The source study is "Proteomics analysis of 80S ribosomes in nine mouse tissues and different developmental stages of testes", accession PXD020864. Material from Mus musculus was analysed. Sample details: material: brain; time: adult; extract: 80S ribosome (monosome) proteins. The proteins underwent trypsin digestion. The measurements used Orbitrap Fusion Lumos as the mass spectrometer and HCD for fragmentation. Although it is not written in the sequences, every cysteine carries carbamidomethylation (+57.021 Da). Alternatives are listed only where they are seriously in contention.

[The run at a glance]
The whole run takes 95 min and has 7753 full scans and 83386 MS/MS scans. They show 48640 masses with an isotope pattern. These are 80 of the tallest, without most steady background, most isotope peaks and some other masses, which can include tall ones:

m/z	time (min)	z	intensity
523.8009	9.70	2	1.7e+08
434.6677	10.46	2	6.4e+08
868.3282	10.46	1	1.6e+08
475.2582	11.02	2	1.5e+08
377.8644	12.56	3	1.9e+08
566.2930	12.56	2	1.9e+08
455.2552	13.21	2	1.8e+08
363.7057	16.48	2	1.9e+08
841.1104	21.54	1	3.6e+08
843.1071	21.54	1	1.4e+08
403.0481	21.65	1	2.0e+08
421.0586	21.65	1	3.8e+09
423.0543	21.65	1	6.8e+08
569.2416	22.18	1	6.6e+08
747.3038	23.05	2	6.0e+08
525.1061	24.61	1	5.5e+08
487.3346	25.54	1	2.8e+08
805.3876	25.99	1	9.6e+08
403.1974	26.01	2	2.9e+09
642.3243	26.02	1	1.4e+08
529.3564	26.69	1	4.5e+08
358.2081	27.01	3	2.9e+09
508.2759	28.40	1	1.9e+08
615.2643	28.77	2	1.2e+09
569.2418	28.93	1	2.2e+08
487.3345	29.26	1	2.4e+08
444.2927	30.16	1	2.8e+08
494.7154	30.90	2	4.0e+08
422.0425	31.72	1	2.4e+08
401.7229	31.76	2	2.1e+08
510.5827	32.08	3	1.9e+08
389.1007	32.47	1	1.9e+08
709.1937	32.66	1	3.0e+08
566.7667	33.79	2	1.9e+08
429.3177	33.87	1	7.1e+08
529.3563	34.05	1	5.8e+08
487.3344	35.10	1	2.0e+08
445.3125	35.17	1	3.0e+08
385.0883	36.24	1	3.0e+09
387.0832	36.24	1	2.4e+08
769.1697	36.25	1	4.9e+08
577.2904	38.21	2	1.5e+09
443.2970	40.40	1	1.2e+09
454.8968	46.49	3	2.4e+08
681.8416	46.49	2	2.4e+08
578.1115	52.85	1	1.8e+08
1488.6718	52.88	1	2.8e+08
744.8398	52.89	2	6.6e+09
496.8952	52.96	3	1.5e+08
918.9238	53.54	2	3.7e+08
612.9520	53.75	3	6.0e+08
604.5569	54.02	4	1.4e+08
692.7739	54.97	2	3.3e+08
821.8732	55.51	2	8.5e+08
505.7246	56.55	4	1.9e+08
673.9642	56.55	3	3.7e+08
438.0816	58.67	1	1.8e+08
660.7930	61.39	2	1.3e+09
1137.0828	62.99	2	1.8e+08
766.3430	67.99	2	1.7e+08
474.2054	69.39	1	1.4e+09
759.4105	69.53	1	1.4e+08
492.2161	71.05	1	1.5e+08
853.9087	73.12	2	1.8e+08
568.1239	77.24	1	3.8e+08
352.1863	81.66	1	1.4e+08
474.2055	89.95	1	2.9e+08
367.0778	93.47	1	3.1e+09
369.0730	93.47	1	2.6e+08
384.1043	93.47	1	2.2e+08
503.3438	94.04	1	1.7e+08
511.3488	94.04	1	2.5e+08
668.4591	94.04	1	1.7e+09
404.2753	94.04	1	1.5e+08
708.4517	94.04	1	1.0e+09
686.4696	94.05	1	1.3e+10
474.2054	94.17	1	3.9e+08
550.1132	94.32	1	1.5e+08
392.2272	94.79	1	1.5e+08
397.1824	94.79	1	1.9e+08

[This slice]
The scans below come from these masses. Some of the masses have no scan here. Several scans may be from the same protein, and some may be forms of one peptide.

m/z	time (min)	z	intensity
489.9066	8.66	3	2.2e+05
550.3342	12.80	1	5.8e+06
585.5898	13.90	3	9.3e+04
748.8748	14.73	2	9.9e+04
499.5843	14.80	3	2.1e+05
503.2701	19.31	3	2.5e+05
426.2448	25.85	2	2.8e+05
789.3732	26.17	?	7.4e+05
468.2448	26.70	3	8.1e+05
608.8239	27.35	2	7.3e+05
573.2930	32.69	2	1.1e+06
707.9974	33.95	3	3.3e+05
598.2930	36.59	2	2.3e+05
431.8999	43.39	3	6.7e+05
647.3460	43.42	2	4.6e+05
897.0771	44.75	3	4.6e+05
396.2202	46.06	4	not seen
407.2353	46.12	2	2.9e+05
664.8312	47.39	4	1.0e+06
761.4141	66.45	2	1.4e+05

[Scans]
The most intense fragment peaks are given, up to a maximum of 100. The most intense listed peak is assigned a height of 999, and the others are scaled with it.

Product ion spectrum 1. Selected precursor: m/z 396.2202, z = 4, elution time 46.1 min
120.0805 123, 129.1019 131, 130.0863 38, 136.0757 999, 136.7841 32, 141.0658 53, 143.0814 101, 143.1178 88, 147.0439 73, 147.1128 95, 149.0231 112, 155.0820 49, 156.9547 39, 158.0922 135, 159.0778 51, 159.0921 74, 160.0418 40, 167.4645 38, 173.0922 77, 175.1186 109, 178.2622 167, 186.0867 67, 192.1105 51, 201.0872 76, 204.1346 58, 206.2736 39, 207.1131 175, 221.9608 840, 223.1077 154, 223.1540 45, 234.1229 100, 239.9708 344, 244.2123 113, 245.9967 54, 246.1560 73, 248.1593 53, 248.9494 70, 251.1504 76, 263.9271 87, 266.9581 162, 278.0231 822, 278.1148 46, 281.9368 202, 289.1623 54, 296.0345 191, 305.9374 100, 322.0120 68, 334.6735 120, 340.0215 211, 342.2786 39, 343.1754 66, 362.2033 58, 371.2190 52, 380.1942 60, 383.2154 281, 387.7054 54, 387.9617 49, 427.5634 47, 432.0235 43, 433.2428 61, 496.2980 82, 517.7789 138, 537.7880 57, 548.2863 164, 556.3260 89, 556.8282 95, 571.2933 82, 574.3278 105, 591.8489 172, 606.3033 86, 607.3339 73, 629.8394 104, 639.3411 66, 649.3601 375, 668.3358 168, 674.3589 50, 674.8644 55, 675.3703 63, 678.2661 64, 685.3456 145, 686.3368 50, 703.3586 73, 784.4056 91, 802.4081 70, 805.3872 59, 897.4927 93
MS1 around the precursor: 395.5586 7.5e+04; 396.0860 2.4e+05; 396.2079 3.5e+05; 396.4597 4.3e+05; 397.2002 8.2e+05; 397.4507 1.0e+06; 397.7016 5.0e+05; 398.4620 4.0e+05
ID: NAVDAFRVNVIHAR
Certainty: 99%
Peak assignments:
| m/z | ion |
|---|---|
| 120.0805 | F immonium |
| 158.0922 | a2 |
| 175.1186 | y1 |
| 186.0867 | b2 |
| 192.1105 | y3(2+) |
| 246.1560 | y2 |
| 371.2190 | y9(3+) |
| 383.2154 | y3 |
| 433.2428 | y11(3+) |
| 496.2980 | y4 |
| 556.3260 | y9(2+) |
| 556.8282 | y9(2+) 13C |
| 591.8489 | y10(2+) |
| 649.3601 | y11(2+) |

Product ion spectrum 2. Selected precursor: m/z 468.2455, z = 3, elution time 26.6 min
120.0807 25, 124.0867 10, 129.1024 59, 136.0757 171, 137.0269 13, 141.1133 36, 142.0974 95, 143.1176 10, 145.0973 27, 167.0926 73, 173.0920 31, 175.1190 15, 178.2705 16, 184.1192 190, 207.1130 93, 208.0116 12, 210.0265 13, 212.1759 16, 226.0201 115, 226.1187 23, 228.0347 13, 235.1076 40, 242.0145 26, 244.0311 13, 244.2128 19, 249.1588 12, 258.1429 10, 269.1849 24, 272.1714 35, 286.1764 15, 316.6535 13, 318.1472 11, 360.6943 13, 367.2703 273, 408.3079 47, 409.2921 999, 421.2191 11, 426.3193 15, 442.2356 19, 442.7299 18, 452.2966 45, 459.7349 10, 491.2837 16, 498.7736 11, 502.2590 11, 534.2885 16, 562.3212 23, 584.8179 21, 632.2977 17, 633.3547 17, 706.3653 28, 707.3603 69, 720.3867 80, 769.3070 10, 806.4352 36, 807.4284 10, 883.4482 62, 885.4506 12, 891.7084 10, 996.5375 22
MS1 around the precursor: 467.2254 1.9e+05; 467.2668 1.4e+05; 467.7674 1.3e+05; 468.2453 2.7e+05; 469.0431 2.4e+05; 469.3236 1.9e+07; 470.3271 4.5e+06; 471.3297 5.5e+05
ID: YATALYSAASKEK
Certainty: 99%
Peak assignments:
| m/z | ion |
|---|---|
| 129.1024 | y1-H2O |
| 136.0757 | Y immonium |
| 207.1130 | a2 |
| 235.1076 | b2 |
| 258.1429 | y2-H2O |
| 318.1472 | b3-H2O |
| 360.6943 | y7(2+) |
| 442.2356 | y8(2+) |
| 491.2837 | y4 |
| 498.7736 | y9(2+) |
| 502.2590 | b5-H2O |
| 534.2885 | y10(2+) |
| 562.3212 | y5 |
| 584.8179 | y11(2+) |
| 633.3547 | y6 |
| 720.3867 | y7 |
| 883.4482 | y8 |
| 996.5375 | y9 |

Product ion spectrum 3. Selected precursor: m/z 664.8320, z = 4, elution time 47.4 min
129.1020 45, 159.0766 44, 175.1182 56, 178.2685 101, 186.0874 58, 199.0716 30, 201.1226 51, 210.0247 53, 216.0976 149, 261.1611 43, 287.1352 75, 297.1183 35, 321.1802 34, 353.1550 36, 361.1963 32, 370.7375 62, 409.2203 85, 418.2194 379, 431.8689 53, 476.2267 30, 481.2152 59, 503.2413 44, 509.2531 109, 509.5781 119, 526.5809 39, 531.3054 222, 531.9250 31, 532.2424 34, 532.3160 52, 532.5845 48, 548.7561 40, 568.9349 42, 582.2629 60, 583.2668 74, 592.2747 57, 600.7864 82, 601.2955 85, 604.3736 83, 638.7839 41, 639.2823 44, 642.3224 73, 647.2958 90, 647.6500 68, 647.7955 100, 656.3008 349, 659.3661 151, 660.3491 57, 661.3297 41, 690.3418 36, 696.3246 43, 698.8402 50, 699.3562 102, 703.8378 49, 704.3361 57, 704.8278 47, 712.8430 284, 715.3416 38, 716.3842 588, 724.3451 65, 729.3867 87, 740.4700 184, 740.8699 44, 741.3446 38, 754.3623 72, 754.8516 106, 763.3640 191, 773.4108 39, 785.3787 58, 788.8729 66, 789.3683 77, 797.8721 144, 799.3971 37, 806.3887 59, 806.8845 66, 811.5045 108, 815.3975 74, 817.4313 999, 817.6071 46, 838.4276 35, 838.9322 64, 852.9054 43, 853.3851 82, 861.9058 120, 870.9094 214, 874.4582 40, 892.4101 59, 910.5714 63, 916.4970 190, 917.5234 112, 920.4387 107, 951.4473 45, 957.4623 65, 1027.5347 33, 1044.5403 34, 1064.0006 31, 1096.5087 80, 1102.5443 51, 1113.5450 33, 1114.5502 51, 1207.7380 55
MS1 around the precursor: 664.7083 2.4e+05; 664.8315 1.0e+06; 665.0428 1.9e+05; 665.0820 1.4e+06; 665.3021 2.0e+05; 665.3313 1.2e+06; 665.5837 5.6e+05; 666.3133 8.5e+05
ID: SQHQTKEEQSQITSQVTGQIGWR
Certainty: 99%
Peak assignments:
| m/z | ion |
|---|---|
| 159.0766 | TG internal |
| 175.1182 | y1 |
| 199.0716 | b2-NH3 |
| 201.1226 | VT internal |
| 216.0976 | b2 |
| 287.1352 | TGQ internal |
| 353.1550 | b3 |
| 361.1963 | y2 |
| 409.2203 | y7(2+) |
| 418.2194 | y3 |
| 481.2152 | b4 |
| 509.2531 | b13(3+) |
| 531.3054 | y4 |
| 548.7561 | b9(2+) |
| 582.2629 | b5 |
| 583.2668 | b10-H2O(2+) |
| 592.2747 | b10(2+) |
| 647.2958 | b11-H2O(2+) |
| 647.6500 | b17(3+) |
| 647.7955 | b11-NH3(2+) |
| 656.3008 | b11(2+) |
| 659.3661 | y5 |
| 699.3562 | y6-NH3 |
| 703.8378 | b12-H2O(2+) |
| 704.3361 | b12-NH3(2+) |
| 712.8430 | b12(2+) |
| 716.3842 | y6 |
| 754.3623 | b13-H2O(2+) |
| 754.8516 | b13-NH3(2+) |
| 763.3640 | b13(2+) |
| 797.8721 | b14-H2O(2+) |
| 806.8845 | b14(2+) |
| 817.4313 | y7 |
| 861.9058 | b15-H2O(2+) |
| 870.9094 | b15(2+) |
| 916.4970 | y8 |
| 920.4387 | b16(2+) |
| 1027.5347 | y9-NH3 |
| 1044.5403 | y9 |
| 1096.5087 | b9 |
| 1114.5502 | y10-NH3 |
Likely co-fragmented peptide: QGQETAVAPSLVAPALSKPK [z=3] - b2 186.0874, y7 740.4700, b8 785.3787, y8 811.5045, y9 910.5714, y12 1207.7380

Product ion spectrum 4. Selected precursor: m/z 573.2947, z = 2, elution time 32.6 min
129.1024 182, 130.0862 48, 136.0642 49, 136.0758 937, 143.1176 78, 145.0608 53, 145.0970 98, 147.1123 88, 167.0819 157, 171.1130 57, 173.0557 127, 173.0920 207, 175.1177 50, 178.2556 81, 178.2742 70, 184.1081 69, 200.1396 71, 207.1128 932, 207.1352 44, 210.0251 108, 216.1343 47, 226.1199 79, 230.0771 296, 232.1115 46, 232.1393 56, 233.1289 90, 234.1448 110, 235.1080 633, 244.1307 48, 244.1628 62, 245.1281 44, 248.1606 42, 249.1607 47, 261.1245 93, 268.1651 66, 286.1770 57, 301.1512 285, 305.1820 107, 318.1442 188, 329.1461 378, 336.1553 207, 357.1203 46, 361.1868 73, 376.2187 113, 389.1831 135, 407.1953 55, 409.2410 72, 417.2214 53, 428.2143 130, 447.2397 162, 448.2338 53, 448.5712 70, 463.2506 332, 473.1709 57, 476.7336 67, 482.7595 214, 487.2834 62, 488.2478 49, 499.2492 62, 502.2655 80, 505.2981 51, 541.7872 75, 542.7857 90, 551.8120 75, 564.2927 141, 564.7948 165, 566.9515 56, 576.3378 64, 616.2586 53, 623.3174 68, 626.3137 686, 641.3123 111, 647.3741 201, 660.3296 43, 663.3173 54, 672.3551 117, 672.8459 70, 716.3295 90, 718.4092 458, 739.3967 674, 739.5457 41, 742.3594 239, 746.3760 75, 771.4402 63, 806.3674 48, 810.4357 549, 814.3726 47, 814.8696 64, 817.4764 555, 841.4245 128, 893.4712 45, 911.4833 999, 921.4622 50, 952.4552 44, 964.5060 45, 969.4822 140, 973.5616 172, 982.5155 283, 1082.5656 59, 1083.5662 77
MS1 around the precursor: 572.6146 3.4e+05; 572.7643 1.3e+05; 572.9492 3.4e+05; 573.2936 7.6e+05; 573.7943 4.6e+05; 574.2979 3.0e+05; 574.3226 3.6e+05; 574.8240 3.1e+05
Compared with scan 2, this peptide measures about 257.14 Da lighter. The peaks in common include that scan's b2. Shifted by that mass: that scan's y4 to 234.1448 (y2 here), y5 to 305.1820 (y3 here), y6 to 376.2187 (y4 here), y7 to 463.2506 (y5 here), y8 to 626.3137 (y6 here).
ID: YATALYSAASK
Certainty: 99%
Peak assignments:
| m/z | ion |
|---|---|
| 129.1024 | y1-H2O |
| 130.0862 | y1-NH3 |
| 136.0758 | Y immonium |
| 145.0970 | AT-CO internal |
| 147.1123 | y1 |
| 173.0920 | AT internal |
| 207.1128 | a2 |
| 216.1343 | y2-H2O |
| 226.1199 | ATA-H2O internal |
| 234.1448 | y2 |
| 235.1080 | b2 |
| 244.1307 | ATA internal |
| 268.1651 | TAL-H2O internal |
| 286.1770 | TAL internal |
| 305.1820 | y3 |
| 318.1442 | b3-H2O |
| 336.1553 | b3 |
| 376.2187 | y4 |
| 389.1831 | b4-H2O |
| 407.1953 | b4 |
| 447.2397 | y9-H2O(2+) |
| 463.2506 | y5 |
| 482.7595 | y10-H2O(2+) |
| 502.2655 | b5-H2O |
| 564.2927 | prec-H2O(2+) |
| 564.7948 | prec-H2O(2+) 13C |
| 626.3137 | y6 |
| 739.3967 | y7 |
| 810.4357 | y8 |
| 893.4712 | y9-H2O |
| 911.4833 | y9 |
| 964.5060 | y10-H2O |
| 982.5155 | y10 |
Likely co-fragmented peptide: QMNPYIQVTSHQNR [z=3] - y1 175.1177, y3 417.2214, y5 641.3123, y6 742.3594, y7 841.4245, y8 969.4822, y9 1082.5656

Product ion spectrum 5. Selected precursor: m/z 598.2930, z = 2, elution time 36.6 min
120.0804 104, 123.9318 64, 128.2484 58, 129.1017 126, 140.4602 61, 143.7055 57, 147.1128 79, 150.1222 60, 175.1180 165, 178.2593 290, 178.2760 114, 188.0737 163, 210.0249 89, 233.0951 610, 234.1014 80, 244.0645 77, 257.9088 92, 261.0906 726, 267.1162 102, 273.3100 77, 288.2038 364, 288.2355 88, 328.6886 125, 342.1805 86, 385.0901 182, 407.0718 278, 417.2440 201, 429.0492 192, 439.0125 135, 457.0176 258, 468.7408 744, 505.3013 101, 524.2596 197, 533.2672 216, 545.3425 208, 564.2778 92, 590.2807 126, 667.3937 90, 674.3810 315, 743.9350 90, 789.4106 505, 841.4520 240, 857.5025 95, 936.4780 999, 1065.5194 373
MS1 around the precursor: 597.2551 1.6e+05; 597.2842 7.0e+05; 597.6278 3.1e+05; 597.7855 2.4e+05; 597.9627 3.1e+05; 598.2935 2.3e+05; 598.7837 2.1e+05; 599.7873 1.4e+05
ID: MEFNEKELR
Certainty: 99%
Peak assignments:
| m/z | ion |
|---|---|
| 120.0804 | F immonium |
| 175.1180 | y1 |
| 233.0951 | a2 |
| 261.0906 | b2 |
| 288.2038 | y2 |
| 328.6886 | y5-H2O(2+) |
| 417.2440 | y3 |
| 524.2596 | y8-NH3(2+) |
| 545.3425 | y4 |
| 674.3810 | y5 |

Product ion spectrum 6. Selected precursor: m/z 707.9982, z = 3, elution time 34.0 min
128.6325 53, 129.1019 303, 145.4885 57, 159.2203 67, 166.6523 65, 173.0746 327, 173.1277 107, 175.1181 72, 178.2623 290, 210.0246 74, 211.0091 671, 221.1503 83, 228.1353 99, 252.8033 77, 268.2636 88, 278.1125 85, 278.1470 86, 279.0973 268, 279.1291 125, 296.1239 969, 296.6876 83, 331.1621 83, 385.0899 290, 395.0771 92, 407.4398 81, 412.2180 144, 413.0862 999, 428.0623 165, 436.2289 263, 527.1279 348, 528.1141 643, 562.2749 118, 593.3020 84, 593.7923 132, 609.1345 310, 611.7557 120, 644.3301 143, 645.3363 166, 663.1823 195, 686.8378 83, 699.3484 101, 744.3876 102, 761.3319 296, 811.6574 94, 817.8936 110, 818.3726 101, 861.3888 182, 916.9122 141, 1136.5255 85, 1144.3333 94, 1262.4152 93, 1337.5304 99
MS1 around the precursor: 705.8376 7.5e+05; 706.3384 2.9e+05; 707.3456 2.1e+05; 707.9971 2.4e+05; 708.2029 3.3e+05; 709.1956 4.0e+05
ID: SGKQSIAIDDCTFHQCVR
Certainty: 90%
Peak assignments:
| m/z | ion |
|---|---|
| 175.1181 | y1 |
| 562.2749 | y4 |
| 611.7557 | y9(2+) |
| 761.3319 | y12(2+) |
| 861.3888 | y14(2+) |
| 916.9122 | y15-NH3(2+) |
| 1337.5304 | y10 |

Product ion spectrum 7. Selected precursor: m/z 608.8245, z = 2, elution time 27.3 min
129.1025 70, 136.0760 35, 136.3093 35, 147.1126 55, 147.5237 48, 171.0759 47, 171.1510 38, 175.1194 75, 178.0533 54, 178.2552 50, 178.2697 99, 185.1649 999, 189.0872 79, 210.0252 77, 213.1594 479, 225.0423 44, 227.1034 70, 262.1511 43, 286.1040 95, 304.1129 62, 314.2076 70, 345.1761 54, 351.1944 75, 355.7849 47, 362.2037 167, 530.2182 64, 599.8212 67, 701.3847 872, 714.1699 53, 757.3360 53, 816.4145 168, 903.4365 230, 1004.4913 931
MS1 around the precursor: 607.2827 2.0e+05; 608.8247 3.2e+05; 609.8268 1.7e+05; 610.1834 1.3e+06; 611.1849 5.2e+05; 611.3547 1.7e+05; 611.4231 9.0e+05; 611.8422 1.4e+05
ID: LVTSDPEINTK
Certainty: 99%
Peak assignments:
| m/z | ion |
|---|---|
| 129.1025 | y1-H2O |
| 147.1126 | y1 |
| 171.0759 | TS-H2O internal |
| 185.1649 | a2 |
| 189.0872 | TS internal |
| 213.1594 | b2 |
| 227.1034 | PE internal |
| 286.1040 | TSD-H2O internal |
| 304.1129 | TSD internal |
| 314.2076 | b3 |
| 345.1761 | y3-NH3 |
| 351.1944 | y6(2+) |
| 362.2037 | y3 |
| 599.8212 | prec-H2O(2+) |
| 701.3847 | y6 |
| 816.4145 | y7 |
| 903.4365 | y8 |
| 1004.4913 | y9 |

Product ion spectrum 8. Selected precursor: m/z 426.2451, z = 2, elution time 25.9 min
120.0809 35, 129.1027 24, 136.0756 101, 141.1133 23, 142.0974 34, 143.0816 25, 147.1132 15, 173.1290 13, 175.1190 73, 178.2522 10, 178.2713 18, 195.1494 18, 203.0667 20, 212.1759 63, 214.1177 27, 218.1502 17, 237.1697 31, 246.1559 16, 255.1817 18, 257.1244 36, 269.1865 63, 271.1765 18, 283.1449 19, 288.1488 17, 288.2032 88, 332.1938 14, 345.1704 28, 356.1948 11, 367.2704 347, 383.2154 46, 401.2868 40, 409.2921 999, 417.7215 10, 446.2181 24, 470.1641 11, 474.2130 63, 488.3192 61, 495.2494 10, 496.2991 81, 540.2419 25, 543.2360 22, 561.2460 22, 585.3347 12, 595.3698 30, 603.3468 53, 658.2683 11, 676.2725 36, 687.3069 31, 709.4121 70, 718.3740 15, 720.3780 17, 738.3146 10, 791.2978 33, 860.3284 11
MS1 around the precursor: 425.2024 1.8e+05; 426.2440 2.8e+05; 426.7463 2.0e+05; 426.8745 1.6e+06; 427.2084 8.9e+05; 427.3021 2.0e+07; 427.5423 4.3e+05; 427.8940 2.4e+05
ID: (+43.01)-VNVIHAR
Certainty: 40%
Peak assignments:
| m/z | ion |
|---|---|
| 143.0816 | b1 |
| 175.1190 | y1 |
| 246.1559 | y2 |
| 257.1244 | b2 |
| 356.1948 | b3 |
| 383.2154 | y3 |
| 496.2991 | y4 |
| 595.3698 | y5 |
| 709.4121 | y6 |

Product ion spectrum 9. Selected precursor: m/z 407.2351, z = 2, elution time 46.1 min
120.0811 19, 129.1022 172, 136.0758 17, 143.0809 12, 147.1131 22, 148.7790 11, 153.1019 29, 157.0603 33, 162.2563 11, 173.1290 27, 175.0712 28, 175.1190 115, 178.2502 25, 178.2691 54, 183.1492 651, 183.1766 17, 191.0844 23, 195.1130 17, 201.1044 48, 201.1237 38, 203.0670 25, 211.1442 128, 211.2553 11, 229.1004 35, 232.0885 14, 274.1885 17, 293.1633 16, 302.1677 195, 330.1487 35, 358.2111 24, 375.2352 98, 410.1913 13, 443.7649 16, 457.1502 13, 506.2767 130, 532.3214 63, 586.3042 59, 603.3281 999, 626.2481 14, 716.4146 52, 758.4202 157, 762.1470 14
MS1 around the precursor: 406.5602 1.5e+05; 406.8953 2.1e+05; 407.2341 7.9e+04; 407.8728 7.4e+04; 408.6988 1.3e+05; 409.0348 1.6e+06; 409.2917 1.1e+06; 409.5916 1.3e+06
ID: PLPMTVR
Certainty: 99%
Peak assignments:
| m/z | ion |
|---|---|
| 173.1290 | TV-CO internal |
| 175.1190 | y1 |
| 183.1492 | a2 |
| 201.1044 | PM-CO internal |
| 201.1237 | TV internal |
| 211.1442 | b2 |
| 229.1004 | PM internal |
| 274.1885 | y2 |
| 293.1633 | y5-H2O(2+) |
| 302.1677 | y5(2+) |
| 330.1487 | PMT internal |
| 358.2111 | y3-NH3 |
| 375.2352 | y3 |
| 506.2767 | y4 |
| 586.3042 | y5-NH3 |
| 603.3281 | y5 |
| 716.4146 | y6 |

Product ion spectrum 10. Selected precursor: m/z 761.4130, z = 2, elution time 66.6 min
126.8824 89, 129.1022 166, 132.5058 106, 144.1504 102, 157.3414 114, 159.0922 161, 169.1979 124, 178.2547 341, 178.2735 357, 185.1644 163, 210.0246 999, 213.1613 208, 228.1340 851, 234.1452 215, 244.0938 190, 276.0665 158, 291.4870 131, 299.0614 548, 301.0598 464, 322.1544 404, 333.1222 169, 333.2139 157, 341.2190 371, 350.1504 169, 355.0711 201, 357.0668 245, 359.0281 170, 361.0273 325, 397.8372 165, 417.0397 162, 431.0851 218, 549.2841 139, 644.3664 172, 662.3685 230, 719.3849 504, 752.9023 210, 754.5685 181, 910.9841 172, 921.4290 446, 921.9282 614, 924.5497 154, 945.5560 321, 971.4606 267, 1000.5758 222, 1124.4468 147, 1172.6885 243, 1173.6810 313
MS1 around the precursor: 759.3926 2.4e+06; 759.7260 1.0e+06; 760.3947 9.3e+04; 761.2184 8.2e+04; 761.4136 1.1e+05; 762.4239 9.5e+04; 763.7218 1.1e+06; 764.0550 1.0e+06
ID: WYGGILLGPDRFK
Certainty: 90%
Peak assignments:
| m/z | ion |
|---|---|
| 129.1022 | y1-H2O |
| 159.0922 | W immonium |
| 322.1544 | a2 |
| 350.1504 | b2 |
| 662.3685 | y5 |
| 719.3849 | y6 |
| 752.9023 | prec-NH3(2+) |
| 945.5560 | y8 |
| 1172.6885 | y11 |
Likely co-fragmented peptide: GAVLVCDMSSNFLSRPVDVSK [z=3] - b3 228.1340, y2 234.1452, y3 333.2139, b4 341.2190, y6 644.3664

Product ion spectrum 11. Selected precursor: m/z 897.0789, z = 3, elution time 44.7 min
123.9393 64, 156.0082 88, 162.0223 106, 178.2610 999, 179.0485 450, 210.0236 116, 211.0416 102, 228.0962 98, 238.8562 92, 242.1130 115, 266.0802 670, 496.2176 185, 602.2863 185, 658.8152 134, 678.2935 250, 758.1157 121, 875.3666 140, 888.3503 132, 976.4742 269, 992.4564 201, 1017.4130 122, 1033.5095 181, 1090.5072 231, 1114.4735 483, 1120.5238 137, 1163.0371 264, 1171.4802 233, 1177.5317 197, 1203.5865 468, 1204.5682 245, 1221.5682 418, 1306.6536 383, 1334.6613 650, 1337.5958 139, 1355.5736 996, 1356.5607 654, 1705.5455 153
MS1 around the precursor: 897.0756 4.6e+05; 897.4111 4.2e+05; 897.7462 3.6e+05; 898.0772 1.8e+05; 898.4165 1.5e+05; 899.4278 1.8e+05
ID: SRTLSQSSESGTLPSGPPGHTMEVSC
Certainty: 90%
Peak assignments:
| m/z | ion |
|---|---|
| 179.0485 | y1 |
| 242.1130 | PSG internal |
| 266.0802 | y2 |
| 602.2863 | b12-H2O(2+) |
| 658.8152 | b13-H2O(2+) |
| 678.2935 | y13(2+) |
| 976.4742 | b9 |
| 1017.4130 | y9 |
| 1114.4735 | y10 |
| 1120.5238 | b11 |
| 1163.0371 | b23(2+) |
| 1171.4802 | y11 |
| 1203.5865 | b24-H2O(2+) |
| 1221.5682 | b12 |
| 1306.6536 | a13 |
| 1334.6613 | b13 |
| 1355.5736 | y13 |

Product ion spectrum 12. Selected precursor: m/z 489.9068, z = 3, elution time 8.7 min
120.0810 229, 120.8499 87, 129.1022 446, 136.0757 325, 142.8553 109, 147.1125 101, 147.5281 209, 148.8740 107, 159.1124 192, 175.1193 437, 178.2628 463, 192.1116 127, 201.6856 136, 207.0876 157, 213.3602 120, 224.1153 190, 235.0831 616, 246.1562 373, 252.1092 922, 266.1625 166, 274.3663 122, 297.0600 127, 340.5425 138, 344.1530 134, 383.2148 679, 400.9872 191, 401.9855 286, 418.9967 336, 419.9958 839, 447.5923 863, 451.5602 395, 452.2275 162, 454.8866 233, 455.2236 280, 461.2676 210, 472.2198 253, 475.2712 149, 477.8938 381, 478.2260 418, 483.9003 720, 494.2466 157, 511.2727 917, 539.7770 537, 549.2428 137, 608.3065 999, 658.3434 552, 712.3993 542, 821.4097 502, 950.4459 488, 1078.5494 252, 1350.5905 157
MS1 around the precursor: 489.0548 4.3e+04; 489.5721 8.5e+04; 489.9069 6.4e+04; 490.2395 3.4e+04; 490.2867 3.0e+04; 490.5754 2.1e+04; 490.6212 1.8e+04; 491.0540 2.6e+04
ID: NHHKEYFQHAR via the M+1 peak
Certainty: 99%
Peak assignments:
| m/z | ion |
|---|---|
| 120.0810 | F immonium |
| 136.0757 | Y immonium |
| 175.1193 | y1 |
| 192.1116 | y3(2+) |
| 224.1153 | a2 |
| 235.0831 | b2-NH3 |
| 246.1562 | y2 |
| 252.1092 | b2 |
| 266.1625 | HK internal |
| 383.2148 | y3 |
| 451.5602 | y10(3+) |
| 483.9003 | prec-NH3(3+) |
| 494.2466 | y4-NH3 |
| 511.2727 | y4 |
| 539.7770 | y8(2+) |
| 608.3065 | y9(2+) |
| 658.3434 | y5 |
| 821.4097 | y6 |
| 950.4459 | y7 |
| 1078.5494 | y8 |

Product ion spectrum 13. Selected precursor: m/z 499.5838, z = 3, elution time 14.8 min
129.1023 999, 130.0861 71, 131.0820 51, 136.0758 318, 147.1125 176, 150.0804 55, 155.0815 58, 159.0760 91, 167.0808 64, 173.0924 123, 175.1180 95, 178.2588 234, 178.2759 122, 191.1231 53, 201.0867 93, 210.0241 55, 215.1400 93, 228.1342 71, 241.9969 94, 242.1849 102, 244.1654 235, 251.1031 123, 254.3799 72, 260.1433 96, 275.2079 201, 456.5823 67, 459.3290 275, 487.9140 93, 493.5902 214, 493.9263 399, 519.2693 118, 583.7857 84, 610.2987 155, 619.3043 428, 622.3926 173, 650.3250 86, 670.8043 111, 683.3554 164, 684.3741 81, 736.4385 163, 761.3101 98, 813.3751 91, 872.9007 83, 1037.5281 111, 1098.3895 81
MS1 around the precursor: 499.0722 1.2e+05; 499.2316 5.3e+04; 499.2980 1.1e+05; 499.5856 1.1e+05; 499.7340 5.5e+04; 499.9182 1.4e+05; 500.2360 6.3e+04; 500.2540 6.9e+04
ID: MKAEDGENYAIKK
Certainty: 99%
Peak assignments:
| m/z | ion |
|---|---|
| 129.1023 | y1-H2O |
| 130.0861 | y1-NH3 |
| 136.0758 | Y immonium |
| 147.1125 | y1 |
| 173.0924 | AE-CO internal |
| 201.0867 | AE internal |
| 242.1849 | IK internal |
| 260.1433 | b2 |
| 275.2079 | y2 |
| 459.3290 | y4 |
| 519.2693 | y9(2+) |
| 583.7857 | y10(2+) |
| 610.2987 | y11-H2O(2+) |
| 619.3043 | y11(2+) |
| 622.3926 | y5 |
| 683.3554 | y12(2+) |
| 736.4385 | y6 |
| 761.3101 | b7 |
| 1037.5281 | y9 |

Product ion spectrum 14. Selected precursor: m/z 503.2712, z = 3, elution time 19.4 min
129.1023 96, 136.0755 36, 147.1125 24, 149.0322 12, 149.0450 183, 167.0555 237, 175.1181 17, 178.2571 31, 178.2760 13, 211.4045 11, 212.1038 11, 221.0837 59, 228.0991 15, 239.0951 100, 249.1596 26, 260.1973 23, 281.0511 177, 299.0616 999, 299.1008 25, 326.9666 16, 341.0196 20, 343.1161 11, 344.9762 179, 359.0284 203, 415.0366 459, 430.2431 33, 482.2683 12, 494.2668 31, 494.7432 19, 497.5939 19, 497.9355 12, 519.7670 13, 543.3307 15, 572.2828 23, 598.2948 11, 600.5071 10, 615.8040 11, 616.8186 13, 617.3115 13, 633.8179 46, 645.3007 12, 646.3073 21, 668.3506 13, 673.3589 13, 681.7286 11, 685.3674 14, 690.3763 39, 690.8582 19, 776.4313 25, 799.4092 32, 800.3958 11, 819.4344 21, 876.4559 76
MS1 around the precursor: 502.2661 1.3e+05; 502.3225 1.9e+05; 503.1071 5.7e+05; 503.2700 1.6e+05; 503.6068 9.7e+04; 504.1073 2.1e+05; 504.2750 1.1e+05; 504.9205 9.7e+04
ID: KIASATHNIYAYR
Certainty: 90%
Peak assignments:
| m/z | ion |
|---|---|
| 136.0755 | Y immonium |
| 175.1181 | y1 |
| 497.5939 | prec-NH3(3+) |
| 572.2828 | y4 |
| 598.2948 | y10(2+) |
| 633.8179 | y11(2+) |
| 685.3674 | y5 |
| 799.4092 | y6 |

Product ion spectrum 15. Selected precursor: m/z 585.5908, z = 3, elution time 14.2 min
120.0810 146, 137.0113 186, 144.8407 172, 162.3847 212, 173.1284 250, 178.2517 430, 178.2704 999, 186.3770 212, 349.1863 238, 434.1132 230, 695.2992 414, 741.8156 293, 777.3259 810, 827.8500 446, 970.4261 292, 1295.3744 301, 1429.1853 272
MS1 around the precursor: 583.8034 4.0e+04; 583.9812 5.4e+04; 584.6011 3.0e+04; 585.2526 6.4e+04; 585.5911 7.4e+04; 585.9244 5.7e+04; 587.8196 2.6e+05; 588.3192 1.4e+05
ID: no peptide assigned

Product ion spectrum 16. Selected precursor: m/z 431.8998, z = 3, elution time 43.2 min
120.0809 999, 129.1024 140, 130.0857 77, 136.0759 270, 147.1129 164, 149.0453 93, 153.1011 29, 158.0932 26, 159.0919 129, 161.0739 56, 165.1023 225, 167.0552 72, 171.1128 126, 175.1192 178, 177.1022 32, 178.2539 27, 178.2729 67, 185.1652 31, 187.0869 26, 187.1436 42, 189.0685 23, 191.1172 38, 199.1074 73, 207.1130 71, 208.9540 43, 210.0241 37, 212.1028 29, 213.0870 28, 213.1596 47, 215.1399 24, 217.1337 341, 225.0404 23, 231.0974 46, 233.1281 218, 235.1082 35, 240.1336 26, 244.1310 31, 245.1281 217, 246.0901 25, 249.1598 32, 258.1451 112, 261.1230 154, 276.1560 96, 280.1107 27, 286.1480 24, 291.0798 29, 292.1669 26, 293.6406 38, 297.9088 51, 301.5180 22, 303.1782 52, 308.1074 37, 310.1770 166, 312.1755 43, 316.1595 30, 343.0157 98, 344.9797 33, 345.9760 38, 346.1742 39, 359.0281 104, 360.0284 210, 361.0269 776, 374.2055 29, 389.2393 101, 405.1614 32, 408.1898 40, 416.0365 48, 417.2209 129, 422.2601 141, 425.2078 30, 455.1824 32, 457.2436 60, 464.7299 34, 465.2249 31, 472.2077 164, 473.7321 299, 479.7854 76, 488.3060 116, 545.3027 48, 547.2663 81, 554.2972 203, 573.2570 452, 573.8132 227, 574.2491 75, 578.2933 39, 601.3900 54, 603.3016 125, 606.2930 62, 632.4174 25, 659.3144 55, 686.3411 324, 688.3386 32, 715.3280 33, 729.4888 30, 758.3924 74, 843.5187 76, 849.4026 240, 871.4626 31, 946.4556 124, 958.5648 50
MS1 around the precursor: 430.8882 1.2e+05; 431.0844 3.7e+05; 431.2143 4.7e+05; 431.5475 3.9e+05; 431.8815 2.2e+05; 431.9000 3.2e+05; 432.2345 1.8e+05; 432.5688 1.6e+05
ID: FGMNDKIVIEK
Certainty: 99%
Peak assignments:
| m/z | ion |
|---|---|
| 120.0809 | F immonium |
| 129.1024 | y1-H2O |
| 130.0857 | y1-NH3 |
| 147.1129 | y1 |
| 177.1022 | a2 |
| 187.0869 | b2-H2O |
| 258.1451 | y2-H2O |
| 276.1560 | y2 |
| 389.2393 | y3 |
| 479.7854 | y8(2+) |
| 488.3060 | y4 |
| 545.3027 | y9(2+) |
| 573.8132 | y10(2+) |
| 601.3900 | y5 |
| 729.4888 | y6 |
| 958.5648 | y8 |

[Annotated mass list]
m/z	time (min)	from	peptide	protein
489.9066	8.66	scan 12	NHHKEYFQHAR via the M+1 peak	Phyhip
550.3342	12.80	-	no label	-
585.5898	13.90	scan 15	no label	-
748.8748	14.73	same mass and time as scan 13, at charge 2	MKAEDGENYAIKK	Tbca
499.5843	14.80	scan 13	MKAEDGENYAIKK	Tbca
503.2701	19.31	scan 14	KIASATHNIYAYR	Impact
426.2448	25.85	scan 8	(+43.01)-VNVIHAR (only a guess)	Ap2m1, if the peptide is right
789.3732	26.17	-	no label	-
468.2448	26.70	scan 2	YATALYSAASKEK	Atp5po
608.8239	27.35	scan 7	LVTSDPEINTK	Nudc
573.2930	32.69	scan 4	YATALYSAASK	Atp5po
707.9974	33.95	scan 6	SGKQSIAIDDCTFHQCVR	Ap2m1
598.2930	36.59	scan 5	MEFNEKELR	Dnm3
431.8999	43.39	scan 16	FGMNDKIVIEK	Ap2m1
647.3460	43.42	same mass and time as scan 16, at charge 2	FGMNDKIVIEK	Ap2m1
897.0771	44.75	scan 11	SRTLSQSSESGTLPSGPPGHTMEVSC	Ndrg2
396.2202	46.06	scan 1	NAVDAFRVNVIHAR	Ap2m1
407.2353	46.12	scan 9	PLPMTVR	Phyhip (or a close relative)
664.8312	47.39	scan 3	SQHQTKEEQSQITSQVTGQIGWR	Ap2m1
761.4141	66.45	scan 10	WYGGILLGPDRFK	Impact

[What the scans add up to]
- Scans 1, 3, 6 and 16: 4 peptides of AP-2 complex subunit mu (Ap2m1, P84091). These scans cover residues 27-40, 140-162, 214-224 and 236-253 of its 435 residues. Scan 8 may belong here too.
- Scans 2 and 4: 2 peptides of ATP synthase peripheral stalk subunit OSCP, mitochondrial (Atp5po, Q9DB20). These scans cover residues 41-53 of its 213 residues.
- Scans 9 and 12: 2 peptides of Phytanoyl-CoA hydroxylase-interacting protein (Phyhip, Q8K0S0). These scans cover residues 67-73 and 143-153 of its 330 residues. 1 of the peptides could also come from a close relative.
- Scans 10 and 14: 2 peptides of Protein IMPACT (Impact, O55091). These scans cover residues 210-222 and 266-278 of its 318 residues.